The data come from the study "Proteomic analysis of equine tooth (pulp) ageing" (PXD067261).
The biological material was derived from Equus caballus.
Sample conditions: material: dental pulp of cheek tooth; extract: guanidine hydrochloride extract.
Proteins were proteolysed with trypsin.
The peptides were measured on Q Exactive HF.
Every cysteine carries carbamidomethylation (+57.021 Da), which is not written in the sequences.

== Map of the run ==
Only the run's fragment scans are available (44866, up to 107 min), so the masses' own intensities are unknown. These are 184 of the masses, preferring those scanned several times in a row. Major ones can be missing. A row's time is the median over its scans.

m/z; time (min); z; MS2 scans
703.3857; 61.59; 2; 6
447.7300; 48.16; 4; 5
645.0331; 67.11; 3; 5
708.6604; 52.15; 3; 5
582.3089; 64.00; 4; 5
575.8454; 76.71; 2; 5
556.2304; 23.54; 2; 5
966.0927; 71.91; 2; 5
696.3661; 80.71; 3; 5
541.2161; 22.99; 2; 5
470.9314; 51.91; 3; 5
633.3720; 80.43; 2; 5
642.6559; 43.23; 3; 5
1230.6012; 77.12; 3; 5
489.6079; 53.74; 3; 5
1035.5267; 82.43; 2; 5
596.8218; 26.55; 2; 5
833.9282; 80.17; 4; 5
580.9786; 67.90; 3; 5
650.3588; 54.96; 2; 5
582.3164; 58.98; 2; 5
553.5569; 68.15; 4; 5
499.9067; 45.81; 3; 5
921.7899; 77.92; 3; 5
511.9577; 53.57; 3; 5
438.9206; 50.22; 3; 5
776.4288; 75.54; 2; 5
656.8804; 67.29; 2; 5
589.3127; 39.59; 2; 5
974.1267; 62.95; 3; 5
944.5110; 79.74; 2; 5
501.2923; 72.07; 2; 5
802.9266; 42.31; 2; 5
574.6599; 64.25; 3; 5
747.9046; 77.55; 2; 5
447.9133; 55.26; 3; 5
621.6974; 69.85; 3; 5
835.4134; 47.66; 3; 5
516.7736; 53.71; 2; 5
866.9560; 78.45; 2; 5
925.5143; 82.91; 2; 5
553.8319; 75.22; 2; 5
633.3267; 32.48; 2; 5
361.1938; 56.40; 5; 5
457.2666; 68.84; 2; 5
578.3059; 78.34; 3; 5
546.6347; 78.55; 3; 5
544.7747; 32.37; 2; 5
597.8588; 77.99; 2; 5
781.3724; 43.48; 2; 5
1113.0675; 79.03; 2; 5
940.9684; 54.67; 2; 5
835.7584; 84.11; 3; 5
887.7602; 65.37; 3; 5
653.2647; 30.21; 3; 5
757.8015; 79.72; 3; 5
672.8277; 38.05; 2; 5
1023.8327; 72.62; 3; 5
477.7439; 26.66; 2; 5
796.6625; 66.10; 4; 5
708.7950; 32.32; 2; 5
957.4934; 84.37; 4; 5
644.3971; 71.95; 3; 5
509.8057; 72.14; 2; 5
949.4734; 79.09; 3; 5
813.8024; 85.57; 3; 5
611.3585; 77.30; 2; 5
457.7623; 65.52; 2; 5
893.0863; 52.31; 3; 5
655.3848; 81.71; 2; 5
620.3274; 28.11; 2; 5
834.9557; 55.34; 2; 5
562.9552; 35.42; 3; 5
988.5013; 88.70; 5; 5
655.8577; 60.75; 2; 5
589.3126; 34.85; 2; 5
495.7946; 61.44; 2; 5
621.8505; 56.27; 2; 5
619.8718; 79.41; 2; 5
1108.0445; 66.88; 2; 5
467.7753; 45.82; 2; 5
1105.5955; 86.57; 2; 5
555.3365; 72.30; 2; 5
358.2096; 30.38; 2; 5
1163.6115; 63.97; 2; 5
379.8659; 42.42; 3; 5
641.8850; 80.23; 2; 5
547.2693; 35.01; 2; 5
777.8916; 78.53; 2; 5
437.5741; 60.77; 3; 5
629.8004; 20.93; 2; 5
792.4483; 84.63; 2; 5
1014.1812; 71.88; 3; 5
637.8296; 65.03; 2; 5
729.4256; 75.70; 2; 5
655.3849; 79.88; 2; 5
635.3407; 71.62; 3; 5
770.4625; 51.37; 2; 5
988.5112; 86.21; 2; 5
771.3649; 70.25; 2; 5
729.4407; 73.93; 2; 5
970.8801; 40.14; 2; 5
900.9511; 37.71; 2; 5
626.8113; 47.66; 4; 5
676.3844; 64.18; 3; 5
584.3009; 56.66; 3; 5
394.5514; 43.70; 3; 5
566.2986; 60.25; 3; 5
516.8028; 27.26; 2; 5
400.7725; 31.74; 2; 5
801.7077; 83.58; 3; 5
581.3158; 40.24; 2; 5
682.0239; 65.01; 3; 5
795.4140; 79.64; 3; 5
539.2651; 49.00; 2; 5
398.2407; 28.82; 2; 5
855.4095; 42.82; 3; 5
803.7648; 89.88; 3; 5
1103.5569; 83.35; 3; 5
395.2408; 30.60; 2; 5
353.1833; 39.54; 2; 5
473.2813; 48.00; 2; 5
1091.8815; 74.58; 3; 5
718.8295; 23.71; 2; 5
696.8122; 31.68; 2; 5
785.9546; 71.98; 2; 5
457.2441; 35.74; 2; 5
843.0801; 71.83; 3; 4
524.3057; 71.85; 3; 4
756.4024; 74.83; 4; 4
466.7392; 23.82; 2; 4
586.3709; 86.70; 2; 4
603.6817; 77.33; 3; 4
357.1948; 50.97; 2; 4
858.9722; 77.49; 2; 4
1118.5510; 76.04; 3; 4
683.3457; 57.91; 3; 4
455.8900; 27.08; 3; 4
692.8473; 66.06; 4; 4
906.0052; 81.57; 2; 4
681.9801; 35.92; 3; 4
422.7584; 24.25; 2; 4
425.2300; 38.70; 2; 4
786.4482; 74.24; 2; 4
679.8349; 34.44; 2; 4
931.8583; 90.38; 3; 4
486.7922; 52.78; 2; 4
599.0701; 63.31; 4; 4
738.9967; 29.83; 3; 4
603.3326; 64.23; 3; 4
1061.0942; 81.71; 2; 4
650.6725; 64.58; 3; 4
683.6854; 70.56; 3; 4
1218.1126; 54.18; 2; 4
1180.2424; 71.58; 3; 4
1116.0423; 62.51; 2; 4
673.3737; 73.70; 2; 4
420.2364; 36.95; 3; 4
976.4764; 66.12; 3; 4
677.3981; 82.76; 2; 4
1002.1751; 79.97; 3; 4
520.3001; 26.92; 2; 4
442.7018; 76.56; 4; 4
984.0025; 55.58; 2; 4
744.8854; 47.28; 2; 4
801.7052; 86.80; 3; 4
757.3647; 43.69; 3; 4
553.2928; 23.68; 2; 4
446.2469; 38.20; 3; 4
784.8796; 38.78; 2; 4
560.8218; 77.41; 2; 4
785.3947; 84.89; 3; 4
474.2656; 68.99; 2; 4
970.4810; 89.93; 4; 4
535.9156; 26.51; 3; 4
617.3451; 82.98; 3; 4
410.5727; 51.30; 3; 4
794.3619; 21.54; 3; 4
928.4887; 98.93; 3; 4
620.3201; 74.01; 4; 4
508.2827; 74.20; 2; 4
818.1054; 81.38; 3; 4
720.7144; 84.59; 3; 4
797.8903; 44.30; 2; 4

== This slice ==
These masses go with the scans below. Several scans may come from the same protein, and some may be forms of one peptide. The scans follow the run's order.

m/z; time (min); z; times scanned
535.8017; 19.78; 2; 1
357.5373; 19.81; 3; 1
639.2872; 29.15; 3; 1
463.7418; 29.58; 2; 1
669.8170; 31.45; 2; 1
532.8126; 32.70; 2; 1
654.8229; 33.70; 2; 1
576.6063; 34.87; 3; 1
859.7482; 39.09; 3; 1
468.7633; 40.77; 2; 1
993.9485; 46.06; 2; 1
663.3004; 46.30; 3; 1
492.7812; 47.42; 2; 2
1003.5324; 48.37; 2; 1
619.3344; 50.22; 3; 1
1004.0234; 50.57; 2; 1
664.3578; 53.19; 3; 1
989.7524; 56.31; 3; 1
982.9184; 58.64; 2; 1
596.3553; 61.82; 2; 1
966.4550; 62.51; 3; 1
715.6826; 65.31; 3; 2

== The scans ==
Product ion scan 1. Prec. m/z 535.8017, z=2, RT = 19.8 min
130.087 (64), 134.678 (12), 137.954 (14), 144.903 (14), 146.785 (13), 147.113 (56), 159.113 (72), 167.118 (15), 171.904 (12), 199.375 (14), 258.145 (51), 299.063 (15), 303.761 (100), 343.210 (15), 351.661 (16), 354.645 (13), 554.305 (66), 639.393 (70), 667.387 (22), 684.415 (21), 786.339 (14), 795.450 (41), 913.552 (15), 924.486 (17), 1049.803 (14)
Assignments:
| m/z | ion |
|---|---|
| 147.113 | y1 +K |
| 343.210 | b3 +SVR |
| 554.305 | b5 +PN |
| 667.387 | b6 +L |
| 795.450 | b7 +Q |
| 924.486 | b8 +E |
| 130.087 | y1-NH3 |
| 258.145 | y2-H2O |
| 159.113 | a2 |
| 639.393 | a6 |
Suggested sequence: SVRPNLQEK
Estimated confidence: confident
Source protein: Sorbin and SH3 domain containing 2 (SORBS2, A0A3Q2H6X9)

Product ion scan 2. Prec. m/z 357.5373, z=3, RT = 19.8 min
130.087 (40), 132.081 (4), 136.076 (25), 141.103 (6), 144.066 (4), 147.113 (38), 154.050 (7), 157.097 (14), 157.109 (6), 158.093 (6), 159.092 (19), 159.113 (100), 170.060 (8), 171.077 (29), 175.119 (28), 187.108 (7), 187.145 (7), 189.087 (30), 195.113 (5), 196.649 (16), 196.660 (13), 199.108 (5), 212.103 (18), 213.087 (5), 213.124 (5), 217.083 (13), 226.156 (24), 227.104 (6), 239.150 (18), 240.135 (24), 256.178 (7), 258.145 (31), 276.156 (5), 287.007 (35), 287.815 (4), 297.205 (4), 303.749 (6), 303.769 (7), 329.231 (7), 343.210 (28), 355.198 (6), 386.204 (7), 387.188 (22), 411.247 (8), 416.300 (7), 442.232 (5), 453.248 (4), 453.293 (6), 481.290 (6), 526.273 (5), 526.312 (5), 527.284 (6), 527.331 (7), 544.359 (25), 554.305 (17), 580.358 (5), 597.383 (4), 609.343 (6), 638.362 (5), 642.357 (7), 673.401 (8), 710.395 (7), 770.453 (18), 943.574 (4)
Same neutral mass as scan 1, in a different charge state and at about the same time. The peaks in common include scan 1's b3, b5 and y1.
Assignments:
| m/z | ion |
|---|---|
| 147.113 | y1 +K |
| 276.156 | y2 +E |
| 187.108 | b2 +SV |
| 343.210 | b3 +R |
| 554.305 | b5 +PN |
| 130.087 | y1-NH3 |
| 258.145 | y2-H2O |
| 386.204 | y3-H2O |
| 387.188 | y3-NH3 |
| 159.113 | a2 |
| 526.312 | a5 |
| 453.248 | internal PNLQ |
| 481.290 | internal RPNL |
Suggested sequence: SVRPNLQEK
Estimated confidence: confident
Source protein: Sorbin and SH3 domain containing 2 (SORBS2, A0A3Q2H6X9)
Likely co-fragmented peptide: SESPKEPEQLRK [z=4] - b2 217.083, y3 416.300, y4 544.359, y5 673.401, y6 770.453

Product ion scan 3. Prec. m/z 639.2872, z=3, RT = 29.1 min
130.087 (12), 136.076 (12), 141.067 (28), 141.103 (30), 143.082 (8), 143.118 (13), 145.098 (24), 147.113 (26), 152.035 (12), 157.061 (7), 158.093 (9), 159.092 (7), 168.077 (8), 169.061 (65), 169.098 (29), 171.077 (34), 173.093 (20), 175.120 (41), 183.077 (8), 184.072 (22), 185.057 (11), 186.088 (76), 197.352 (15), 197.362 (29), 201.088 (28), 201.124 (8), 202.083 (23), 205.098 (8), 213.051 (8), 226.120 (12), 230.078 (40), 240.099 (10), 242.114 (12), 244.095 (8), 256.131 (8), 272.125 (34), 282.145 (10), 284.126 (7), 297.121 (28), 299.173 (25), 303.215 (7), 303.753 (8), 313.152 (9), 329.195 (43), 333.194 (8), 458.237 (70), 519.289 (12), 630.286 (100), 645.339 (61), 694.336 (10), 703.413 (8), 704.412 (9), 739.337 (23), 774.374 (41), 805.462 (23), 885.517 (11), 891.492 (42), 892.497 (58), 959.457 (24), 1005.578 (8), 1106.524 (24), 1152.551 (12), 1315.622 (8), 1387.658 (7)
Assignments:
| m/z | ion |
|---|---|
| 147.113 | y1 +K |
| 333.194 | y2 +W |
| 645.339 | y5 +PNT |
| 1152.551 | y10 |
| 1315.622 | y11 +Y |
| 230.078 | b2 +ND |
| 130.087 | y1-NH3 |
| 213.051 | b2-NH3 |
| 202.083 | a2 |
| 136.076 | Imm-Y |
| 159.092 | Imm-W |
Suggested sequence: NDSDPAYGQQGHPNTWK picked at isotope +1
Estimated confidence: probable
Source protein: LIM domain containing preferred translocation partner in lipoma (LPP, F7CTC3)

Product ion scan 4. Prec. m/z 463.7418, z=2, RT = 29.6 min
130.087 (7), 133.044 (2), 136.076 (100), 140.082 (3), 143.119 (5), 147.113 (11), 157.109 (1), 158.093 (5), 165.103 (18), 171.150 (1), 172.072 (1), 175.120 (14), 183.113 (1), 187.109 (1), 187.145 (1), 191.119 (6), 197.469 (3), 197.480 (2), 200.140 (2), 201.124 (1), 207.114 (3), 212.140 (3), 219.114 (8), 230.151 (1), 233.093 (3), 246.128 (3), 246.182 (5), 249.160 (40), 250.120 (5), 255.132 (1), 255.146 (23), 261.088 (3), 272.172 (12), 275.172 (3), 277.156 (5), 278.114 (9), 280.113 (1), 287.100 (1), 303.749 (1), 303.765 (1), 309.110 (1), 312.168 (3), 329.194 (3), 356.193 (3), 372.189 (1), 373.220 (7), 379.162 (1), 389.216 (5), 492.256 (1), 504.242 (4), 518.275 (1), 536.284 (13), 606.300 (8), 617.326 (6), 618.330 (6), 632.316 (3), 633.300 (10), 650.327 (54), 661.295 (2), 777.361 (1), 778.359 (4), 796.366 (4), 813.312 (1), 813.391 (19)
Assignments:
| m/z | ion |
|---|---|
| 175.120 | y1 +R |
| 272.172 | y2 +P |
| 373.220 | y3 +T |
| 536.284 | y4 +Y |
| 650.327 | y5 +N |
| 813.391 | y6 +Y |
| 277.156 | b2 +LY |
| 157.109 | y1-H2O |
| 158.093 | y1-NH3 |
| 255.146 | y2-NH3 |
| 356.193 | y3-NH3 |
| 518.275 | y4-H2O |
| 632.316 | y5-H2O |
| 633.300 | y5-NH3 |
| 796.366 | y6-NH3 |
| 249.160 | a2 |
| 250.120 | internal YN-CO |
| 278.114 | internal YN |
| 379.162 | internal NYT |
| 136.076 | Imm-Y |
Suggested sequence: LYNYTPR
Estimated confidence: confident
Source protein: Sorbin and SH3 domain containing 2 (SORBS2, A0A3Q2H6X9)

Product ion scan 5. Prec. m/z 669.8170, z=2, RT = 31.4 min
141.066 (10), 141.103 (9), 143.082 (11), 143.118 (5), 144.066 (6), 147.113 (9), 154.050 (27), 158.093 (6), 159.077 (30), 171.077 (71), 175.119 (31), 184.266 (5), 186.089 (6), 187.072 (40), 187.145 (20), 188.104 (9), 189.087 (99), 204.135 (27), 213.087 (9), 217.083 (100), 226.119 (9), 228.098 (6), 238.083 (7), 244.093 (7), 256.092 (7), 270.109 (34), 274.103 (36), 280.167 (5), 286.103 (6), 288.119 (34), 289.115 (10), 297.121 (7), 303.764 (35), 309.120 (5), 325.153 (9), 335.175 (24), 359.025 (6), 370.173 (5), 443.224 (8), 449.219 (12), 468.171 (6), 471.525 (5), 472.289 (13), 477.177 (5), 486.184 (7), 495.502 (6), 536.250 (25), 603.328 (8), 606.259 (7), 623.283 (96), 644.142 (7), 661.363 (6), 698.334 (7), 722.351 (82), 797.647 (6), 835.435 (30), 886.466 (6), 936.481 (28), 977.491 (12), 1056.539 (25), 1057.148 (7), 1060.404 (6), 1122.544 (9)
Assignments:
| m/z | ion |
|---|---|
| 147.113 | y1 +K |
| 204.135 | y2 +G |
| 335.175 | y3 +M |
| 449.219 | y4 +N |
| 536.250 | y5 +S |
| 623.283 | y6 +S |
| 722.351 | y7 +V |
| 835.435 | y8 +I |
| 936.481 | y9 +T |
| 1122.544 | y11 +GE |
| 217.083 | b2 +SE |
| 274.103 | b3 +G |
| 606.259 | y6-NH3 |
| 256.092 | b3-H2O |
| 486.184 | b5-H2O |
| 698.334 | b7-H2O |
| 189.087 | a2 |
| 159.077 | internal EG-CO |
| 187.072 | internal EG |
| 270.109 | internal GET-H2O |
| 288.119 | internal GET |
| 289.115 | internal SSN |
Suggested sequence: SEGETIVSSNMGK
Estimated confidence: confident
Source protein: Coatomer subunit delta (ARCN1, A0A5F5PT82)

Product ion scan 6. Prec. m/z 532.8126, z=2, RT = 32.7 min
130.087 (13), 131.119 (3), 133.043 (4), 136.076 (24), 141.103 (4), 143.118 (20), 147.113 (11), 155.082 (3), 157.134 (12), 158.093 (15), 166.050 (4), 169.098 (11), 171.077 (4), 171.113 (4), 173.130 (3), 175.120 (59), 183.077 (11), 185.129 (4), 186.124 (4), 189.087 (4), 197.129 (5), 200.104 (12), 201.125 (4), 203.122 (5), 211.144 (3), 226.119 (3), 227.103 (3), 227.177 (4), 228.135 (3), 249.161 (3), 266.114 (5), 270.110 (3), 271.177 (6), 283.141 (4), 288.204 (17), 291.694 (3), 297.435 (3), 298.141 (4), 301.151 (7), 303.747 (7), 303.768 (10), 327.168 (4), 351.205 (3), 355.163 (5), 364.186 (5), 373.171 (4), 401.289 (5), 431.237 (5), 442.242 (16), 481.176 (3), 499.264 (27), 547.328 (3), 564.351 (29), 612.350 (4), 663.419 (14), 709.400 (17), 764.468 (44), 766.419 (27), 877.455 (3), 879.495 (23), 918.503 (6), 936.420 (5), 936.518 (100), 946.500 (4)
Assignments:
| m/z | ion |
|---|---|
| 175.120 | y1 +R |
| 288.204 | y2 +L |
| 401.289 | y3 +I |
| 564.351 | y4 +Y |
| 663.419 | y5 +V |
| 764.468 | y6 +T |
| 879.495 | y7 +D |
| 936.518 | y8 +G |
| 186.124 | b2 +KG |
| 301.151 | b3 +D |
| 158.093 | y1-NH3 |
| 271.177 | y2-NH3 |
| 547.328 | y4-NH3 |
| 918.503 | y8-H2O |
| 169.098 | b2-NH3 |
| 283.141 | b3-H2O |
| 173.130 | internal TV-CO |
| 201.125 | internal TV |
| 227.177 | internal IL |
| 364.186 | internal TVY |
| 373.171 | internal GDTV |
| 136.076 | Imm-Y |
Suggested sequence: KGDTVYILR
Estimated confidence: confident
Source protein: Sorbin and SH3 domain containing 2 (SORBS2, A0A3Q2H6X9)

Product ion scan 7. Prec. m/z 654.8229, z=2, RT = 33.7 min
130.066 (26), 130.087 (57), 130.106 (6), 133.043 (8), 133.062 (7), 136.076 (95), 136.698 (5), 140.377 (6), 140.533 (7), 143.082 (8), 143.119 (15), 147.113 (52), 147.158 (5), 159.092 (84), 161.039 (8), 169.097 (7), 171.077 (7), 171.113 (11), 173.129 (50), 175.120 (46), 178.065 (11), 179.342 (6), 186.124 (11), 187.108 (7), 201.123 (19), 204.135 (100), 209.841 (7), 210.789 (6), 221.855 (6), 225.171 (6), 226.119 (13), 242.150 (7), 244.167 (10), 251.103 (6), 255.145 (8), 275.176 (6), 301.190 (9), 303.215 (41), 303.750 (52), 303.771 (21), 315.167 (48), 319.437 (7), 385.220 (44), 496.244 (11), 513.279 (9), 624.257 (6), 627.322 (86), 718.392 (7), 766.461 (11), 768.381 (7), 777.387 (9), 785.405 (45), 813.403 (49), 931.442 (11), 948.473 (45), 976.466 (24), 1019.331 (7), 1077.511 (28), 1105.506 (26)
Assignments:
| m/z | ion |
|---|---|
| 147.113 | y1 +K |
| 204.135 | y2 +G |
| 496.244 | y4 +YE |
| 385.220 | b3 +RID |
| 513.279 | b4 +Q |
| 627.322 | b5 +N |
| 813.403 | b6 +W |
| 976.466 | b7 +Y |
| 1105.506 | b8 +E |
| 130.087 | y1-NH3 |
| 186.124 | y2-H2O |
| 187.108 | y2-NH3 |
| 315.167 | y3-H2O |
| 785.405 | a6 |
| 948.473 | a7 |
| 1077.511 | a8 |
| 136.076 | Imm-Y |
| 159.092 | Imm-W |
Suggested sequence: RIDQNWYEGK
Estimated confidence: confident
Source protein: Sorbin and SH3 domain containing 2 (SORBS2, A0A3Q2H6X9)

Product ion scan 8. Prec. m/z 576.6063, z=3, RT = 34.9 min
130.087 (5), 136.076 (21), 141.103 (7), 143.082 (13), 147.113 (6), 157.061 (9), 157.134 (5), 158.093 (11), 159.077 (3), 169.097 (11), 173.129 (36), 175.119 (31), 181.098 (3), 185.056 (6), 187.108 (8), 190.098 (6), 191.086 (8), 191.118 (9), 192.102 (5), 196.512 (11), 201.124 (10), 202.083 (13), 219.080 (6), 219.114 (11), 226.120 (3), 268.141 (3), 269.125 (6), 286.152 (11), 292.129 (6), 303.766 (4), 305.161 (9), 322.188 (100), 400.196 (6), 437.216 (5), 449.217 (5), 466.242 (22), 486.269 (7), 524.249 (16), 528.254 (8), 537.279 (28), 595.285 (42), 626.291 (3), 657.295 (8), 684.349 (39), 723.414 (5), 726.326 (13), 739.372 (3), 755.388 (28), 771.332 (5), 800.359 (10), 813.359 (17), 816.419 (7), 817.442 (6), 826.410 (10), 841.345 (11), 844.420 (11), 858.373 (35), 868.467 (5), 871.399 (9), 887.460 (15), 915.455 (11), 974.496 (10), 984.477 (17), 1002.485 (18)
Assignments:
| m/z | ion |
|---|---|
| 175.119 | y1 +R |
| 322.188 | y2 +F |
| 437.216 | y3 +D |
| 219.114 | y3++ |
| 524.249 | y4 +S |
| 595.285 | y5 +A |
| 726.326 | y6 +M |
| 813.359 | y7 +S |
| 201.124 | b2 +SL |
| 486.269 | b4 +ER |
| 844.420 | b8 |
| 915.455 | b9 +A |
| 1002.485 | b10 +S |
| 158.093 | y1-NH3 |
| 305.161 | y2-NH3 |
| 739.372 | b7-H2O |
| 826.410 | b8-H2O |
| 984.477 | b10-H2O |
| 173.129 | a2 |
| 816.419 | a8 |
| 887.460 | a9 |
| 974.496 | a10 |
| 159.077 | internal SA |
| 191.086 | internal SM-CO |
| 219.080 | internal SM |
| 268.141 | internal ER-H2O |
| 286.152 | internal ER |
Suggested sequence: SLERPSSSASMASDFR
Estimated confidence: confident
Source protein: Sorbin and SH3 domain containing 2 (SORBS2, A0A3Q2H6X9)
Likely co-fragmented peptide: SNEQRQDIAFAYQR [z=3] - b2 202.083, y3 466.242, y4 537.279, y5 684.349, y6 755.388, b7 858.373, y7 868.467

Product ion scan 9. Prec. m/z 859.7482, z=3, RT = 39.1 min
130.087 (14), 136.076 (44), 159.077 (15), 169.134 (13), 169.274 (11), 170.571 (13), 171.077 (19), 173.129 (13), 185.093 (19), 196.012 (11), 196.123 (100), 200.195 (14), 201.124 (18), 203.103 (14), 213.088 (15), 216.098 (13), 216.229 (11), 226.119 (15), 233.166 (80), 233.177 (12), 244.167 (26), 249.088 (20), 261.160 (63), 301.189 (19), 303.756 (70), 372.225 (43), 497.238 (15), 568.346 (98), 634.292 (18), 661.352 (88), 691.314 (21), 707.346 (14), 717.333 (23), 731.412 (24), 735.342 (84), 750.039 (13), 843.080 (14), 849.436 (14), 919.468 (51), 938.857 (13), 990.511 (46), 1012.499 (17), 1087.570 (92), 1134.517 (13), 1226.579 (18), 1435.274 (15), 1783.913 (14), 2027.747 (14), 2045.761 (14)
Assignments:
| m/z | ion |
|---|---|
| 244.167 | y2 +PK |
| 301.189 | y3 +G |
| 372.225 | y4 +A |
| 568.346 | y6 +PV |
| 731.412 | y7 +Y |
| 919.468 | y9 +GM |
| 990.511 | y10 +A |
| 1087.570 | y11 +P |
| 634.292 | b5 |
| 735.342 | b6 +T |
| 1134.517 | b11 |
| 130.087 | y1-NH3 |
| 717.333 | b6-H2O |
| 707.346 | a6 |
| 159.077 | internal GT |
| 185.093 | internal PS |
| 216.098 | internal GTG |
| 226.119 | internal PAG |
| 136.076 | Imm-Y |
Suggested sequence: REQGYTPSGTGNQNPAGMYPVAGPK
Estimated confidence: probable
Source protein: LIM domain containing preferred translocation partner in lipoma (LPP, F7CTC3)

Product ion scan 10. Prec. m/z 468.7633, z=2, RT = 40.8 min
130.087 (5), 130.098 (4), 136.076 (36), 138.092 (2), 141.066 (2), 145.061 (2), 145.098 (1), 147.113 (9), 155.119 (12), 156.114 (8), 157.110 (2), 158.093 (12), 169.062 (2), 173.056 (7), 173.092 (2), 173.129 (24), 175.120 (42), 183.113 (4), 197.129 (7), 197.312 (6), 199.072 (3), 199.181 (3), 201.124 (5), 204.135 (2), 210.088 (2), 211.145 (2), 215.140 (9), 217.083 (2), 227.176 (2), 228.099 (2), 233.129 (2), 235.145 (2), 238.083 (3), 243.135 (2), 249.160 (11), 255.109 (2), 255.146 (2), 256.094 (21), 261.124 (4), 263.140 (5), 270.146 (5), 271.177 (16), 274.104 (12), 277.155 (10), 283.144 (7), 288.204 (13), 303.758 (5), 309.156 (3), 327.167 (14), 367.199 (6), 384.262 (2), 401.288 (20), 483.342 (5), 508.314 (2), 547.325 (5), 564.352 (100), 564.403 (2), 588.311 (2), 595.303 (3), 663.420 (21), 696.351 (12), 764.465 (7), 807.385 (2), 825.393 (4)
Against scan 6, this peptide measures about 128.10 Da lighter. The peaks in common include that scan's y1, y2, y3, y4, y5 and y6. Moved by the same mass: scan 6's b3 to 173.056 (b2 here).
Assignments:
| m/z | ion |
|---|---|
| 175.120 | y1 +R |
| 288.204 | y2 +L |
| 401.288 | y3 +I |
| 564.352 | y4 +Y |
| 663.420 | y5 +V |
| 764.465 | y6 +T |
| 173.056 | b2 +GD |
| 274.104 | b3 +T |
| 157.110 | y1-H2O |
| 158.093 | y1-NH3 |
| 271.177 | y2-NH3 |
| 384.262 | y3-NH3 |
| 547.325 | y4-NH3 |
| 256.094 | b3-H2O |
| 145.061 | a2 |
| 173.129 | internal TV-CO |
| 183.113 | internal TV-H2O |
| 199.072 | internal DT-H2O |
| 199.181 | internal IL-CO |
| 201.124 | internal TV |
| 217.083 | internal DT |
| 227.176 | internal IL |
| 235.145 | internal VY-CO |
| 249.160 | internal YI-CO |
| 263.140 | internal VY |
| 277.155 | internal YI |
| 136.076 | Imm-Y |
Suggested sequence: GDTVYILR
Estimated confidence: confident
Source protein: Sorbin and SH3 domain containing 2 (SORBS2, A0A3Q2H6X9)

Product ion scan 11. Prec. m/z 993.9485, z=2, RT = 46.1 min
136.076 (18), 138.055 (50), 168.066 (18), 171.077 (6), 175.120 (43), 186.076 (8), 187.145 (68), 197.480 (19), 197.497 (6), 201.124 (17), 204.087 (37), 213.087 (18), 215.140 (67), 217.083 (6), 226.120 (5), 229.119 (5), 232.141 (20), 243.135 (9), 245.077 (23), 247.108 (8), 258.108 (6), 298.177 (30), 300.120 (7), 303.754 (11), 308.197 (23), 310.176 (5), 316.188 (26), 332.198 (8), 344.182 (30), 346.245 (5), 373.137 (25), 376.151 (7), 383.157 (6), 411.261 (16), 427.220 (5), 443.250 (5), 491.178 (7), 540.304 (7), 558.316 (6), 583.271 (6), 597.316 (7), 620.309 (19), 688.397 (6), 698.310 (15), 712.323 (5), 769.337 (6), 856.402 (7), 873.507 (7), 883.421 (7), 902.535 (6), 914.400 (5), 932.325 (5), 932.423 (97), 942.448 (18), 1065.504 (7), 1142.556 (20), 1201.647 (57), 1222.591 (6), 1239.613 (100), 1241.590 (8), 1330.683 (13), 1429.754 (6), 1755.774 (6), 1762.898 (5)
Assignments:
| m/z | ion |
|---|---|
| 175.120 | y1 +R |
| 698.310 | y6 |
| 932.423 | y8 +PH |
| 1142.556 | y10 +PI |
| 1239.613 | y11 +P |
| 620.309 | y11++ |
| 258.108 | b3 +GAE |
| 373.137 | b4 +D |
| 1222.591 | y11-NH3 |
| 308.197 | internal PPI |
| 376.151 | internal DYP |
| 491.178 | internal DYPD |
| 136.076 | Imm-Y |
Suggested sequence: GAEDYPDPPIPHSFSSDR
Estimated confidence: probable
Source protein: Sorbin and SH3 domain containing 2 (SORBS2, A0A3Q2H6X9)

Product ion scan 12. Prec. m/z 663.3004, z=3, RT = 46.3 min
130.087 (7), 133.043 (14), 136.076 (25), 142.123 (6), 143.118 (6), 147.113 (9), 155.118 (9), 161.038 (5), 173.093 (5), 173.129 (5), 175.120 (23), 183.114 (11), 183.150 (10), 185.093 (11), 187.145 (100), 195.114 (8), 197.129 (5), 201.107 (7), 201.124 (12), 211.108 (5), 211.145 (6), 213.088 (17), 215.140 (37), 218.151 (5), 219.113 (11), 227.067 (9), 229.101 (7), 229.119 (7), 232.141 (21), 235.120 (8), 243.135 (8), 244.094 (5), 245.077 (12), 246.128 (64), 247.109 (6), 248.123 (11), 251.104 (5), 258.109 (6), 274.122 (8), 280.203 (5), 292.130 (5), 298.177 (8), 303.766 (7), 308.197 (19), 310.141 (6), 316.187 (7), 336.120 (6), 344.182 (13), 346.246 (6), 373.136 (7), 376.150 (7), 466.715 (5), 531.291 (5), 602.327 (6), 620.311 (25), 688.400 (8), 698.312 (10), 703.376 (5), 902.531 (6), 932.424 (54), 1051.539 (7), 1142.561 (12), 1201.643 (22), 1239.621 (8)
Assignments:
| m/z | ion |
|---|---|
| 175.120 | y1 +R |
| 698.312 | y6 |
| 932.424 | y8 +PH |
| 466.715 | y8++ |
| 1142.561 | y10 +PI |
| 1239.621 | y11 +P |
| 620.311 | y11++ |
| 258.109 | b3 +GAE |
| 373.136 | b4 +D |
| 308.197 | internal PPI |
| 310.141 | internal PDP |
| 376.150 | internal DYP |
| 136.076 | Imm-Y |
Suggested sequence: GAEDYPDPPIPHSFSSDR picked at isotope +1
Estimated confidence: probable
Source protein: Sorbin and SH3 domain containing 2 (SORBS2, A0A3Q2H6X9)

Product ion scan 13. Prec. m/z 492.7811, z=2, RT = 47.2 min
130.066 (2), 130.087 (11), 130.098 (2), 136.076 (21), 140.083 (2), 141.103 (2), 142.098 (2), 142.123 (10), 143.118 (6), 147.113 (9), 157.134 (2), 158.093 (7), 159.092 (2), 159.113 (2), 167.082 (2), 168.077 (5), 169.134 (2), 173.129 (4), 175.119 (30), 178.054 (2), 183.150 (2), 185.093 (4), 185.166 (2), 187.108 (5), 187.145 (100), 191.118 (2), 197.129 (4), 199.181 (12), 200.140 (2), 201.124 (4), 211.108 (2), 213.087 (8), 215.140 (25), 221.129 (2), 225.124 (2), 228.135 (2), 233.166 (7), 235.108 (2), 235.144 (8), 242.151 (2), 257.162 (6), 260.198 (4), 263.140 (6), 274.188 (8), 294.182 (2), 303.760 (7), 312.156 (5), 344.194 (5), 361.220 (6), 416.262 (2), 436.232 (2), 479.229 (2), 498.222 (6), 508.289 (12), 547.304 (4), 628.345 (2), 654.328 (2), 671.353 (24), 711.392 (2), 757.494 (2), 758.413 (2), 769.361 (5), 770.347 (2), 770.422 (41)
Assignments:
| m/z | ion |
|---|---|
| 175.119 | y1 +R |
| 274.188 | y2 +V |
| 361.220 | y3 +S |
| 508.289 | y4 +F |
| 671.353 | y5 +Y |
| 770.422 | y6 +V |
| 215.140 | b2 +TI |
| 158.093 | y1-NH3 |
| 257.162 | y2-NH3 |
| 344.194 | y3-NH3 |
| 654.328 | y5-NH3 |
| 197.129 | b2-H2O |
| 187.145 | a2 |
| 159.113 | internal SV-CO |
| 187.108 | internal SV |
| 235.108 | internal FS |
| 235.144 | internal VY-CO |
| 263.140 | internal VY |
| 136.076 | Imm-Y |
Suggested sequence: TIVYFSVR
Estimated confidence: confident
Source protein: Glutathione S-transferase (LOC100053249, F6VSN2)

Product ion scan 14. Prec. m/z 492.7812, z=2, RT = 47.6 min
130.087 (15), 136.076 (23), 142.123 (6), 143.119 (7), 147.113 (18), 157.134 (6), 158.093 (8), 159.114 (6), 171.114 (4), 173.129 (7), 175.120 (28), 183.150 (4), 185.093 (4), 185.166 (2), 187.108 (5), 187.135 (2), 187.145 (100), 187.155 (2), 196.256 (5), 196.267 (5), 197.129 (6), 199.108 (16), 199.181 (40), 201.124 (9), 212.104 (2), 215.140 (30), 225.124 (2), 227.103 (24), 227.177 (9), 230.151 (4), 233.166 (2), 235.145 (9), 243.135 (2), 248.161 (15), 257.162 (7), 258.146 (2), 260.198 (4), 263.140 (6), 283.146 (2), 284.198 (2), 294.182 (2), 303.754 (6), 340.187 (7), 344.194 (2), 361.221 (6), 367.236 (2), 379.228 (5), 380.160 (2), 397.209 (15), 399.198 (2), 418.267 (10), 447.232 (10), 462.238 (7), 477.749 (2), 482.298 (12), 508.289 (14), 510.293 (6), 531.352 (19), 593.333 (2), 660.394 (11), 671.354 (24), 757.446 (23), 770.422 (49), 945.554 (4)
Same precursor as scan 13 and at about the same time. Recurring here: that scan's b2, y1, y3, y4, y5 and y6.
Assignments:
| m/z | ion |
|---|---|
| 175.120 | y1 +R |
| 361.221 | y3 +SV |
| 508.289 | y4 +F |
| 671.354 | y5 +Y |
| 770.422 | y6 +V |
| 215.140 | b2 +TI |
| 158.093 | y1-NH3 |
| 257.162 | y2-NH3 |
| 344.194 | y3-NH3 |
| 197.129 | b2-H2O |
| 187.145 | a2 |
| 159.114 | internal SV-CO |
| 187.108 | internal SV |
| 235.145 | internal VY-CO |
| 263.140 | internal VY |
| 136.076 | Imm-Y |
Suggested sequence: TIVYFSVR
Estimated confidence: confident
Source protein: Glutathione S-transferase (LOC100053249, F6VSN2)

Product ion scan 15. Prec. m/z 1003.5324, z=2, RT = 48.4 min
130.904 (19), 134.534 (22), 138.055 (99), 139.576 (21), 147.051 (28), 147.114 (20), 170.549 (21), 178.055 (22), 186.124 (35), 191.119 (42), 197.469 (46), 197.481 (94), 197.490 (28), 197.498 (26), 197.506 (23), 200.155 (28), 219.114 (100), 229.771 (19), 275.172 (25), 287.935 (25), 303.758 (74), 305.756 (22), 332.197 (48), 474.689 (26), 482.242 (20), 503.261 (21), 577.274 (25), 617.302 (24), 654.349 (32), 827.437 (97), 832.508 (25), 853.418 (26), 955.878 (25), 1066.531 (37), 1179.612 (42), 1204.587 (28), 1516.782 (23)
Assignments:
| m/z | ion |
|---|---|
| 275.172 | y2 +KQ |
| 503.261 | y5 +GNG |
| 617.302 | y6 +N |
| 827.437 | y8 +PI |
| 1516.782 | y14 |
| 219.114 | b2 +AF |
| 332.197 | b3 +L |
| 853.418 | b8 |
| 1066.531 | b10 +VN |
| 1179.612 | b11 +L |
| 191.119 | a2 |
| 577.274 | internal PEHVN |
Suggested sequence: AFLASPEHVNLPINGNGKQ
Estimated confidence: confident
Source protein: Glutathione S-transferase (LOC100053249, F6VSN2)

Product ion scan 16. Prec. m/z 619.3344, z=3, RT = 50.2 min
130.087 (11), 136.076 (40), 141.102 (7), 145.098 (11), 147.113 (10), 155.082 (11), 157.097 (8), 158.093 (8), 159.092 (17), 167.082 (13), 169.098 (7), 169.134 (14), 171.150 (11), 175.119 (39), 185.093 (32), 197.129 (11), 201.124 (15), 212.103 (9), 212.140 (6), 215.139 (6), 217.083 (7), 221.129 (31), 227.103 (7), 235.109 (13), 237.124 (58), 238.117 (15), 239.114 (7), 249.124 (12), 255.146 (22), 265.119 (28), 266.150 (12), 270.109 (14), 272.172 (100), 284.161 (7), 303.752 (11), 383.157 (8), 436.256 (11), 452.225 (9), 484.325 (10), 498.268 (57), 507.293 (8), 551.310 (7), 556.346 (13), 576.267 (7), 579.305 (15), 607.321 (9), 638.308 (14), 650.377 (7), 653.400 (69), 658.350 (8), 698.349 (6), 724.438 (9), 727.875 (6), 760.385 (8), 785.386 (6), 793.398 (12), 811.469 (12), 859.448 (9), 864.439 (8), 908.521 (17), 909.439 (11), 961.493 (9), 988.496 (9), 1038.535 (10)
Assignments:
| m/z | ion |
|---|---|
| 147.113 | y1 +K |
| 556.346 | y5 |
| 653.400 | y6 +P |
| 724.438 | y7 +A |
| 811.469 | y8 +S |
| 908.521 | y9 +P |
| 265.119 | b2 +TY |
| 130.087 | y1-NH3 |
| 201.124 | y2-NH3 |
| 576.267 | b5-H2O |
| 237.124 | a2 |
| 266.150 | internal APP |
| 284.161 | internal PVS |
| 436.256 | internal PPLQ |
| 507.293 | internal PPLQA |
| 136.076 | Imm-Y |
Suggested sequence: TYITDPVSAPSAPPLQAK
Estimated confidence: probable
Source protein: LIM domain containing preferred translocation partner in lipoma (LPP, F7CTC3)

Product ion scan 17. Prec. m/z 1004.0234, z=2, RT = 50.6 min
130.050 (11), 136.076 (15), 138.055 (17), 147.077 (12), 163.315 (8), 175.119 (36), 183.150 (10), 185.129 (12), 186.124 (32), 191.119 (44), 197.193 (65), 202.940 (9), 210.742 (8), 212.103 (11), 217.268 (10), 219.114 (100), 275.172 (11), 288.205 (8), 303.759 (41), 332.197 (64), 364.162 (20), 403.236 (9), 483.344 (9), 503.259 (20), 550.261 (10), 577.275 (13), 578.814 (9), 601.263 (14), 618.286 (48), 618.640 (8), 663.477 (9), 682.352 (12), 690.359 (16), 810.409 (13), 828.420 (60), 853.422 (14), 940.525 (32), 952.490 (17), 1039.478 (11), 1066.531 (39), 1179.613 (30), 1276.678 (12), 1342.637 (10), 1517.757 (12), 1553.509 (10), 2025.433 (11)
Relative to scan 15, this peptide measures about 0.98 Da heavier. Recurring here: that scan's b2, b3, b8, b10, b11, y2 and y5. Moved by the same mass: that scan's y6 to 618.286, y8 to 828.420.
Assignments:
| m/z | ion |
|---|---|
| 147.077 | y1 +Q |
| 275.172 | y2 +K |
| 503.259 | y5 +GNG |
| 618.286 | y6 +N(deam) |
| 828.420 | y8 +PI |
| 219.114 | b2 +AF |
| 332.197 | b3 +L |
| 403.236 | b4 +A |
| 853.422 | b8 |
| 952.490 | b9 +V |
| 1066.531 | b10 +N |
| 1179.613 | b11 +L |
| 1276.678 | b12 +P |
| 130.050 | y1-NH3 |
| 601.263 | y6-NH3 |
| 191.119 | a2 |
| 185.129 | internal LA |
| 186.124 | internal GK |
| 364.162 | internal PEH |
| 577.275 | internal PEHVN |
| 690.359 | internal PEHVNL |
Suggested sequence: AFLASPEHVNLPIN(deam)GNGKQ
Estimated confidence: possible
Not ruled out: AFLASPEHVNLPINGN(deam)GKQ (unlikely)
Source protein: Glutathione S-transferase (LOC100053249, F6VSN2)

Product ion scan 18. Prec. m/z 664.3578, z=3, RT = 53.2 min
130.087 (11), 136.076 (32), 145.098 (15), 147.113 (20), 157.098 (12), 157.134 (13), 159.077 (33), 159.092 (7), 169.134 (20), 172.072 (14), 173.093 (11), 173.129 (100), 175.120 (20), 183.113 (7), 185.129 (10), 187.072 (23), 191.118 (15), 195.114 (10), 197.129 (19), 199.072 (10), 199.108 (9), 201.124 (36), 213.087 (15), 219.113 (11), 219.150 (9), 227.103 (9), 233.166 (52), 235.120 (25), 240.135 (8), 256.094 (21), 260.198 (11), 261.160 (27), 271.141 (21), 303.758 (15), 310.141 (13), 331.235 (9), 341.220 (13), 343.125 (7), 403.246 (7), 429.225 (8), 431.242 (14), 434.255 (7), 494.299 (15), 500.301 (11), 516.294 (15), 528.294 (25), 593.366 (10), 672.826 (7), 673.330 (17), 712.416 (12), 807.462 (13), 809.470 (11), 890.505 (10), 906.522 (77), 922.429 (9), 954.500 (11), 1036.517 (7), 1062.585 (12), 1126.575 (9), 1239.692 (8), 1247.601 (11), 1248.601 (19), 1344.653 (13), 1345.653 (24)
Assignments:
| m/z | ion |
|---|---|
| 175.120 | y1 +R |
| 516.294 | y4 +PPF |
| 712.416 | y6 +PV |
| 809.470 | y7 +P |
| 906.522 | y8 +P |
| 1239.692 | y11 +PHV |
| 187.072 | b2 +DA |
| 256.094 | b3-H2O |
| 343.125 | b4-H2O |
| 159.077 | a2 |
| 429.225 | internal PPPH |
| 431.242 | internal PPHV |
| 528.294 | internal PPPHV |
Suggested sequence: DASSPVPPPHVPPPVPPFR picked at isotope +1
Estimated confidence: probable
Source protein: Sorbin and SH3 domain containing 2 (SORBS2, A0A3Q2H6X9)

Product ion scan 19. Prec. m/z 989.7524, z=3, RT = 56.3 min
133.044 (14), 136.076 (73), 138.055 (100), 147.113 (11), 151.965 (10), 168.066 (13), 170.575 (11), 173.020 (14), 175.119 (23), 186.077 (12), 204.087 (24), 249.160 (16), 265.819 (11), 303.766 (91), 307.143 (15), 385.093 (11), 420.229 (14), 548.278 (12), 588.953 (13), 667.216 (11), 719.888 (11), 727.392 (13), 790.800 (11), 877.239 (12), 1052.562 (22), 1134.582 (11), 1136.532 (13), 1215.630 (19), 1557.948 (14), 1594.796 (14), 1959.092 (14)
Assignments:
| m/z | ion |
|---|---|
| 147.113 | y1 +K |
| 307.143 | y2 +C |
| 420.229 | y3 +L |
| 727.392 | y6 +GHI |
| 1052.562 | y9 +PLD |
| 1215.630 | y10 +Y |
| 1136.532 | y20-NH3++ |
| 133.044 | a1 |
| 136.076 | Imm-Y |
Suggested sequence: CEDCGGLLSEGDNQGCYPLDGHILCK
Estimated confidence: possible
Source protein: LIM domain containing preferred translocation partner in lipoma (LPP, F7CTC3), if the peptide is right

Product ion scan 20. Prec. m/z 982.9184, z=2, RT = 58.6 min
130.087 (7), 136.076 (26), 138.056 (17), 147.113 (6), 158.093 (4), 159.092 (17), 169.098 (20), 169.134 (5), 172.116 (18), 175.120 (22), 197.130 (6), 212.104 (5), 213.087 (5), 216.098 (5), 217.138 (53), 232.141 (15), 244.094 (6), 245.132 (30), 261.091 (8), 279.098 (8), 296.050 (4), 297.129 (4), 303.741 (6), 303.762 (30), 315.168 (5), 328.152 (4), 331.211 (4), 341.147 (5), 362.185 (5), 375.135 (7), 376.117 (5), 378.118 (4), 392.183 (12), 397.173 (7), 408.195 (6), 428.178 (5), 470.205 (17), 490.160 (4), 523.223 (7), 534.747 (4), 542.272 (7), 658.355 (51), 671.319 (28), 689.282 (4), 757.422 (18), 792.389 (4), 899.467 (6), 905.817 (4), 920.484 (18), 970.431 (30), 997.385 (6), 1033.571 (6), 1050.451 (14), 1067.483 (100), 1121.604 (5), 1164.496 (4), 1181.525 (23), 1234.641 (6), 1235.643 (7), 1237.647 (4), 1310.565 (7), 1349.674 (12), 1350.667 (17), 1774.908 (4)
Assignments:
| m/z | ion |
|---|---|
| 175.120 | y1 +R |
| 232.141 | y2 +G |
| 542.272 | y4 +YF |
| 671.319 | y5 +E |
| 970.431 | y8 +PSD |
| 1067.483 | y9 +P |
| 1181.525 | y10 +N |
| 1310.565 | y11 +E |
| 245.132 | b2 +ML |
| 408.195 | b3 +Y |
| 523.223 | b4 +D |
| 158.093 | y1-NH3 |
| 362.185 | y3-NH3 |
| 1050.451 | y9-NH3 |
| 1164.496 | y10-NH3 |
| 217.138 | a2 |
| 212.104 | internal NP |
| 216.098 | internal EN-CO |
| 244.094 | internal EN |
| 261.091 | internal ME |
| 279.098 | internal YD |
| 341.147 | internal ENP |
| 375.135 | internal MEN |
| 376.117 | internal DME |
| 392.183 | internal LYD |
| 397.173 | internal PPSD |
| 490.160 | internal DMEN |
| 689.282 | internal PPSDEY |
| 136.076 | Imm-Y |
Suggested sequence: MLYDMENPPSDEYFGR picked at isotope +1
Estimated confidence: confident
Source protein: LIM domain containing preferred translocation partner in lipoma (LPP, F7CTC3)

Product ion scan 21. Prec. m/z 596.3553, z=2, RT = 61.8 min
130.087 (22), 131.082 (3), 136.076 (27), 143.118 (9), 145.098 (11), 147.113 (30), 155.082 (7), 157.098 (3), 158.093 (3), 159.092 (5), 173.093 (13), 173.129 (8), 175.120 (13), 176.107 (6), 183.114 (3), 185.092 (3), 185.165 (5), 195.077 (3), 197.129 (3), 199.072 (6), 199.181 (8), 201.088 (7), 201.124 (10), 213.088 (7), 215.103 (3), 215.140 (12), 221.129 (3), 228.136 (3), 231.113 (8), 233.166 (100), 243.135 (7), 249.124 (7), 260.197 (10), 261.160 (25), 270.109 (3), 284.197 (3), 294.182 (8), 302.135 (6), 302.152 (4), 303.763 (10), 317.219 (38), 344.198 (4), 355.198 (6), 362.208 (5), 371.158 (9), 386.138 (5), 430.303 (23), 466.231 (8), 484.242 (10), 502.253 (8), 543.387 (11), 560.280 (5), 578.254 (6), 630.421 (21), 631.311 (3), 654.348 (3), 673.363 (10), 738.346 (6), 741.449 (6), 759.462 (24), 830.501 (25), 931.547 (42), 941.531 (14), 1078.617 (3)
Assignments:
| m/z | ion |
|---|---|
| 147.113 | y1 +K |
| 260.197 | y2 +L |
| 317.219 | y3 +G |
| 430.303 | y4 +I |
| 543.387 | y5 +L |
| 630.421 | y6 +S |
| 759.462 | y7 +E |
| 830.501 | y8 +A |
| 931.547 | y9 +T |
| 1078.617 | y10 +F |
| 261.160 | b2 +LF |
| 362.208 | b3 +T |
| 130.087 | y1-NH3 |
| 741.449 | y7-H2O |
| 344.198 | b3-H2O |
| 631.311 | b6-H2O |
| 233.166 | a2 |
| 145.098 | internal TA-CO |
| 155.082 | internal TA-H2O |
| 173.093 | internal TA |
| 173.129 | internal SL-CO |
| 183.114 | internal SL-H2O |
| 201.088 | internal AE |
| 201.124 | internal SL |
| 221.129 | internal FT-CO |
| 231.113 | internal FT-H2O |
| 249.124 | internal FT |
| 284.197 | internal LIG |
| 302.135 | internal TAE |
Suggested sequence: LFTAESLIGLK
Estimated confidence: confident
Source protein: Coatomer subunit delta (ARCN1, A0A5F5PT82)

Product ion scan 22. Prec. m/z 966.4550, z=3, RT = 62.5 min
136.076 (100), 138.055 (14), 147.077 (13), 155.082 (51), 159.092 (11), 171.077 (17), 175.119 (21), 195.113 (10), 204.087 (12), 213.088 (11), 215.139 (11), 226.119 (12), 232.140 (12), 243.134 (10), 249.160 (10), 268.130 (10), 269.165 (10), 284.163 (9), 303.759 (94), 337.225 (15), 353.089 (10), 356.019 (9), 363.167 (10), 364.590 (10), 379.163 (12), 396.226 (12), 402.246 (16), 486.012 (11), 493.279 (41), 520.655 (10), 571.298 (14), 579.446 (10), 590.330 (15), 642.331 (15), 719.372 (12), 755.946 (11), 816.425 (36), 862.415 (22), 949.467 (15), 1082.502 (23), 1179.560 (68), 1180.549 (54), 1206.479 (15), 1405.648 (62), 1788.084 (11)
Assignments:
| m/z | ion |
|---|---|
| 175.119 | y1 +R |
| 232.140 | y2 +G |
| 571.298 | y5 +PNQ |
| 642.331 | y6 +A |
| 862.415 | y8 +GY |
| 1082.502 | y10 +GY |
| 1179.560 | y11 +P |
| 1405.648 | y13 +PE |
| 949.467 | y18++ |
| 396.226 | internal PGLQ |
| 493.279 | internal PPGLQ |
| 590.330 | internal PPPGLQ |
| 136.076 | Imm-Y |
Suggested sequence: GGMDYTYIPPPGLQPEPGYGYAPNQGR picked at isotope +2
Estimated confidence: probable
Source protein: LIM domain containing preferred translocation partner in lipoma (LPP, F7CTC3)

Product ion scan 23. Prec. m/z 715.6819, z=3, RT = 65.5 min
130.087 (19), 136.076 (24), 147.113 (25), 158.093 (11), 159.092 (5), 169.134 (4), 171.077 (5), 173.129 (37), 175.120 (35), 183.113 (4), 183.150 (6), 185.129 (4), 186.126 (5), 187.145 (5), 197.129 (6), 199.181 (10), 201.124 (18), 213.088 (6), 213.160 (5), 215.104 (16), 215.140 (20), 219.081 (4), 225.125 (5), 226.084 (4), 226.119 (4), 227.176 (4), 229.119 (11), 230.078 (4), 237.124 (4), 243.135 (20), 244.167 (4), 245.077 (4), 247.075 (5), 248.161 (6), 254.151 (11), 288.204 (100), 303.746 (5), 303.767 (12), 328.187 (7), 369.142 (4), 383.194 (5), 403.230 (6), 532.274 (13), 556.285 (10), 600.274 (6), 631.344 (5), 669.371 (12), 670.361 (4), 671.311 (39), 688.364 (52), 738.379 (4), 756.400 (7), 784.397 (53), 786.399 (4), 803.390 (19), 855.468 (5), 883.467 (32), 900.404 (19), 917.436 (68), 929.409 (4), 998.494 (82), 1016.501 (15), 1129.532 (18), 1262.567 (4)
Assignments:
| m/z | ion |
|---|---|
| 175.120 | y1 +R |
| 288.204 | y2 +L |
| 403.230 | y3 +D |
| 532.274 | y4 +E |
| 631.344 | y5 +V |
| 688.364 | y6 +G |
| 803.390 | y7 +D |
| 917.436 | y8 +N |
| 1016.501 | y9 +V |
| 1262.567 | y11 +DM |
| 600.274 | b5 |
| 671.311 | b6 +A |
| 784.397 | b7 +L |
| 883.467 | b8 +V |
| 998.494 | b9 +D |
| 1129.532 | b10 +M |
| 929.409 | b17++ |
| 158.093 | y1-NH3 |
| 670.361 | y6-H2O |
| 900.404 | y8-NH3 |
| 226.084 | b2-H2O |
| 756.400 | a7 |
| 855.468 | a8 |
| 185.129 | internal AL |
| 201.124 | internal VE-CO |
| 213.160 | internal LV |
| 215.104 | internal VD |
| 219.081 | internal DM-CO |
| 229.119 | internal VE |
| 230.078 | internal ND |
| 245.077 | internal ED |
| 247.075 | internal DM |
| 328.187 | internal LVD |
Suggested sequence: DQREAALVDMVNDGVEDLR
Estimated confidence: confident
Source protein: Glutathione S-transferase (LOC100053249, F6VSN2)

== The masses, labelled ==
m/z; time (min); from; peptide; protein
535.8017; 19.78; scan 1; SVRPNLQEK; SORBS2
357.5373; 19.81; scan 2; SVRPNLQEK; SORBS2
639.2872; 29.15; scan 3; NDSDPAYGQQGHPNTWK picked at isotope +1; LPP
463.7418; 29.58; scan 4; LYNYTPR; SORBS2
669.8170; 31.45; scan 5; SEGETIVSSNMGK; ARCN1
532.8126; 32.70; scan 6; KGDTVYILR; SORBS2
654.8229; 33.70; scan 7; RIDQNWYEGK; SORBS2
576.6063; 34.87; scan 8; SLERPSSSASMASDFR; SORBS2
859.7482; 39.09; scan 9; REQGYTPSGTGNQNPAGMYPVAGPK; LPP
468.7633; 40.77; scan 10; GDTVYILR; SORBS2
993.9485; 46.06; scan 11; GAEDYPDPPIPHSFSSDR; SORBS2
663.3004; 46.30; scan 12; GAEDYPDPPIPHSFSSDR picked at isotope +1; SORBS2
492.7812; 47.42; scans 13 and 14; TIVYFSVR; Glutathione S-transferase (F6VSN2)
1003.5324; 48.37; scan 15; AFLASPEHVNLPINGNGKQ; Glutathione S-transferase (F6VSN2)
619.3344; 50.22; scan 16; TYITDPVSAPSAPPLQAK; LPP
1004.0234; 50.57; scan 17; AFLASPEHVNLPIN(deam)GNGKQ (site uncertain); Glutathione S-transferase (F6VSN2)
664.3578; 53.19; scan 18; DASSPVPPPHVPPPVPPFR picked at isotope +1; SORBS2
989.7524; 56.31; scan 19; CEDCGGLLSEGDNQGCYPLDGHILCK (uncertain); LPP, if the peptide is right
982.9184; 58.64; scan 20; MLYDMENPPSDEYFGR picked at isotope +1; LPP
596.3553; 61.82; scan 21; LFTAESLIGLK; ARCN1
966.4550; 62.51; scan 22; GGMDYTYIPPPGLQPEPGYGYAPNQGR picked at isotope +2; LPP
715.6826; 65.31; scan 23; DQREAALVDMVNDGVEDLR; Glutathione S-transferase (F6VSN2)

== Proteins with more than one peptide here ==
- Scans 1, 2, 4, 6, 7, 8, 10, 11, 12 and 18: 8 peptides of Sorbin and SH3 domain containing 2 (SORBS2, A0A3Q2H6X9). These scans cover residues 72-80, 263-281, 339-354, 988-996, 1072-1081, 1106-1123 and 1152-1158 of its 1203 residues.
- Scans 3, 9, 16, 20 and 22: 5 peptides of LIM domain containing preferred translocation partner in lipoma (LPP, F7CTC3). These scans cover residues 271-297, 313-354, 356-373 and 402-417 of its 614 residues. Scan 19 may belong here too.
- Scans 5 and 21: 2 peptides of Coatomer subunit delta (ARCN1, A0A5F5PT82). These scans cover residues 313-325 and 406-416 of its 580 residues.
- Scans 13, 14, 15, 17 and 23: 3 peptides of Glutathione S-transferase (LOC100053249, F6VSN2). These scans cover residues 15-22, 93-111 and 202-220 of its 220 residues.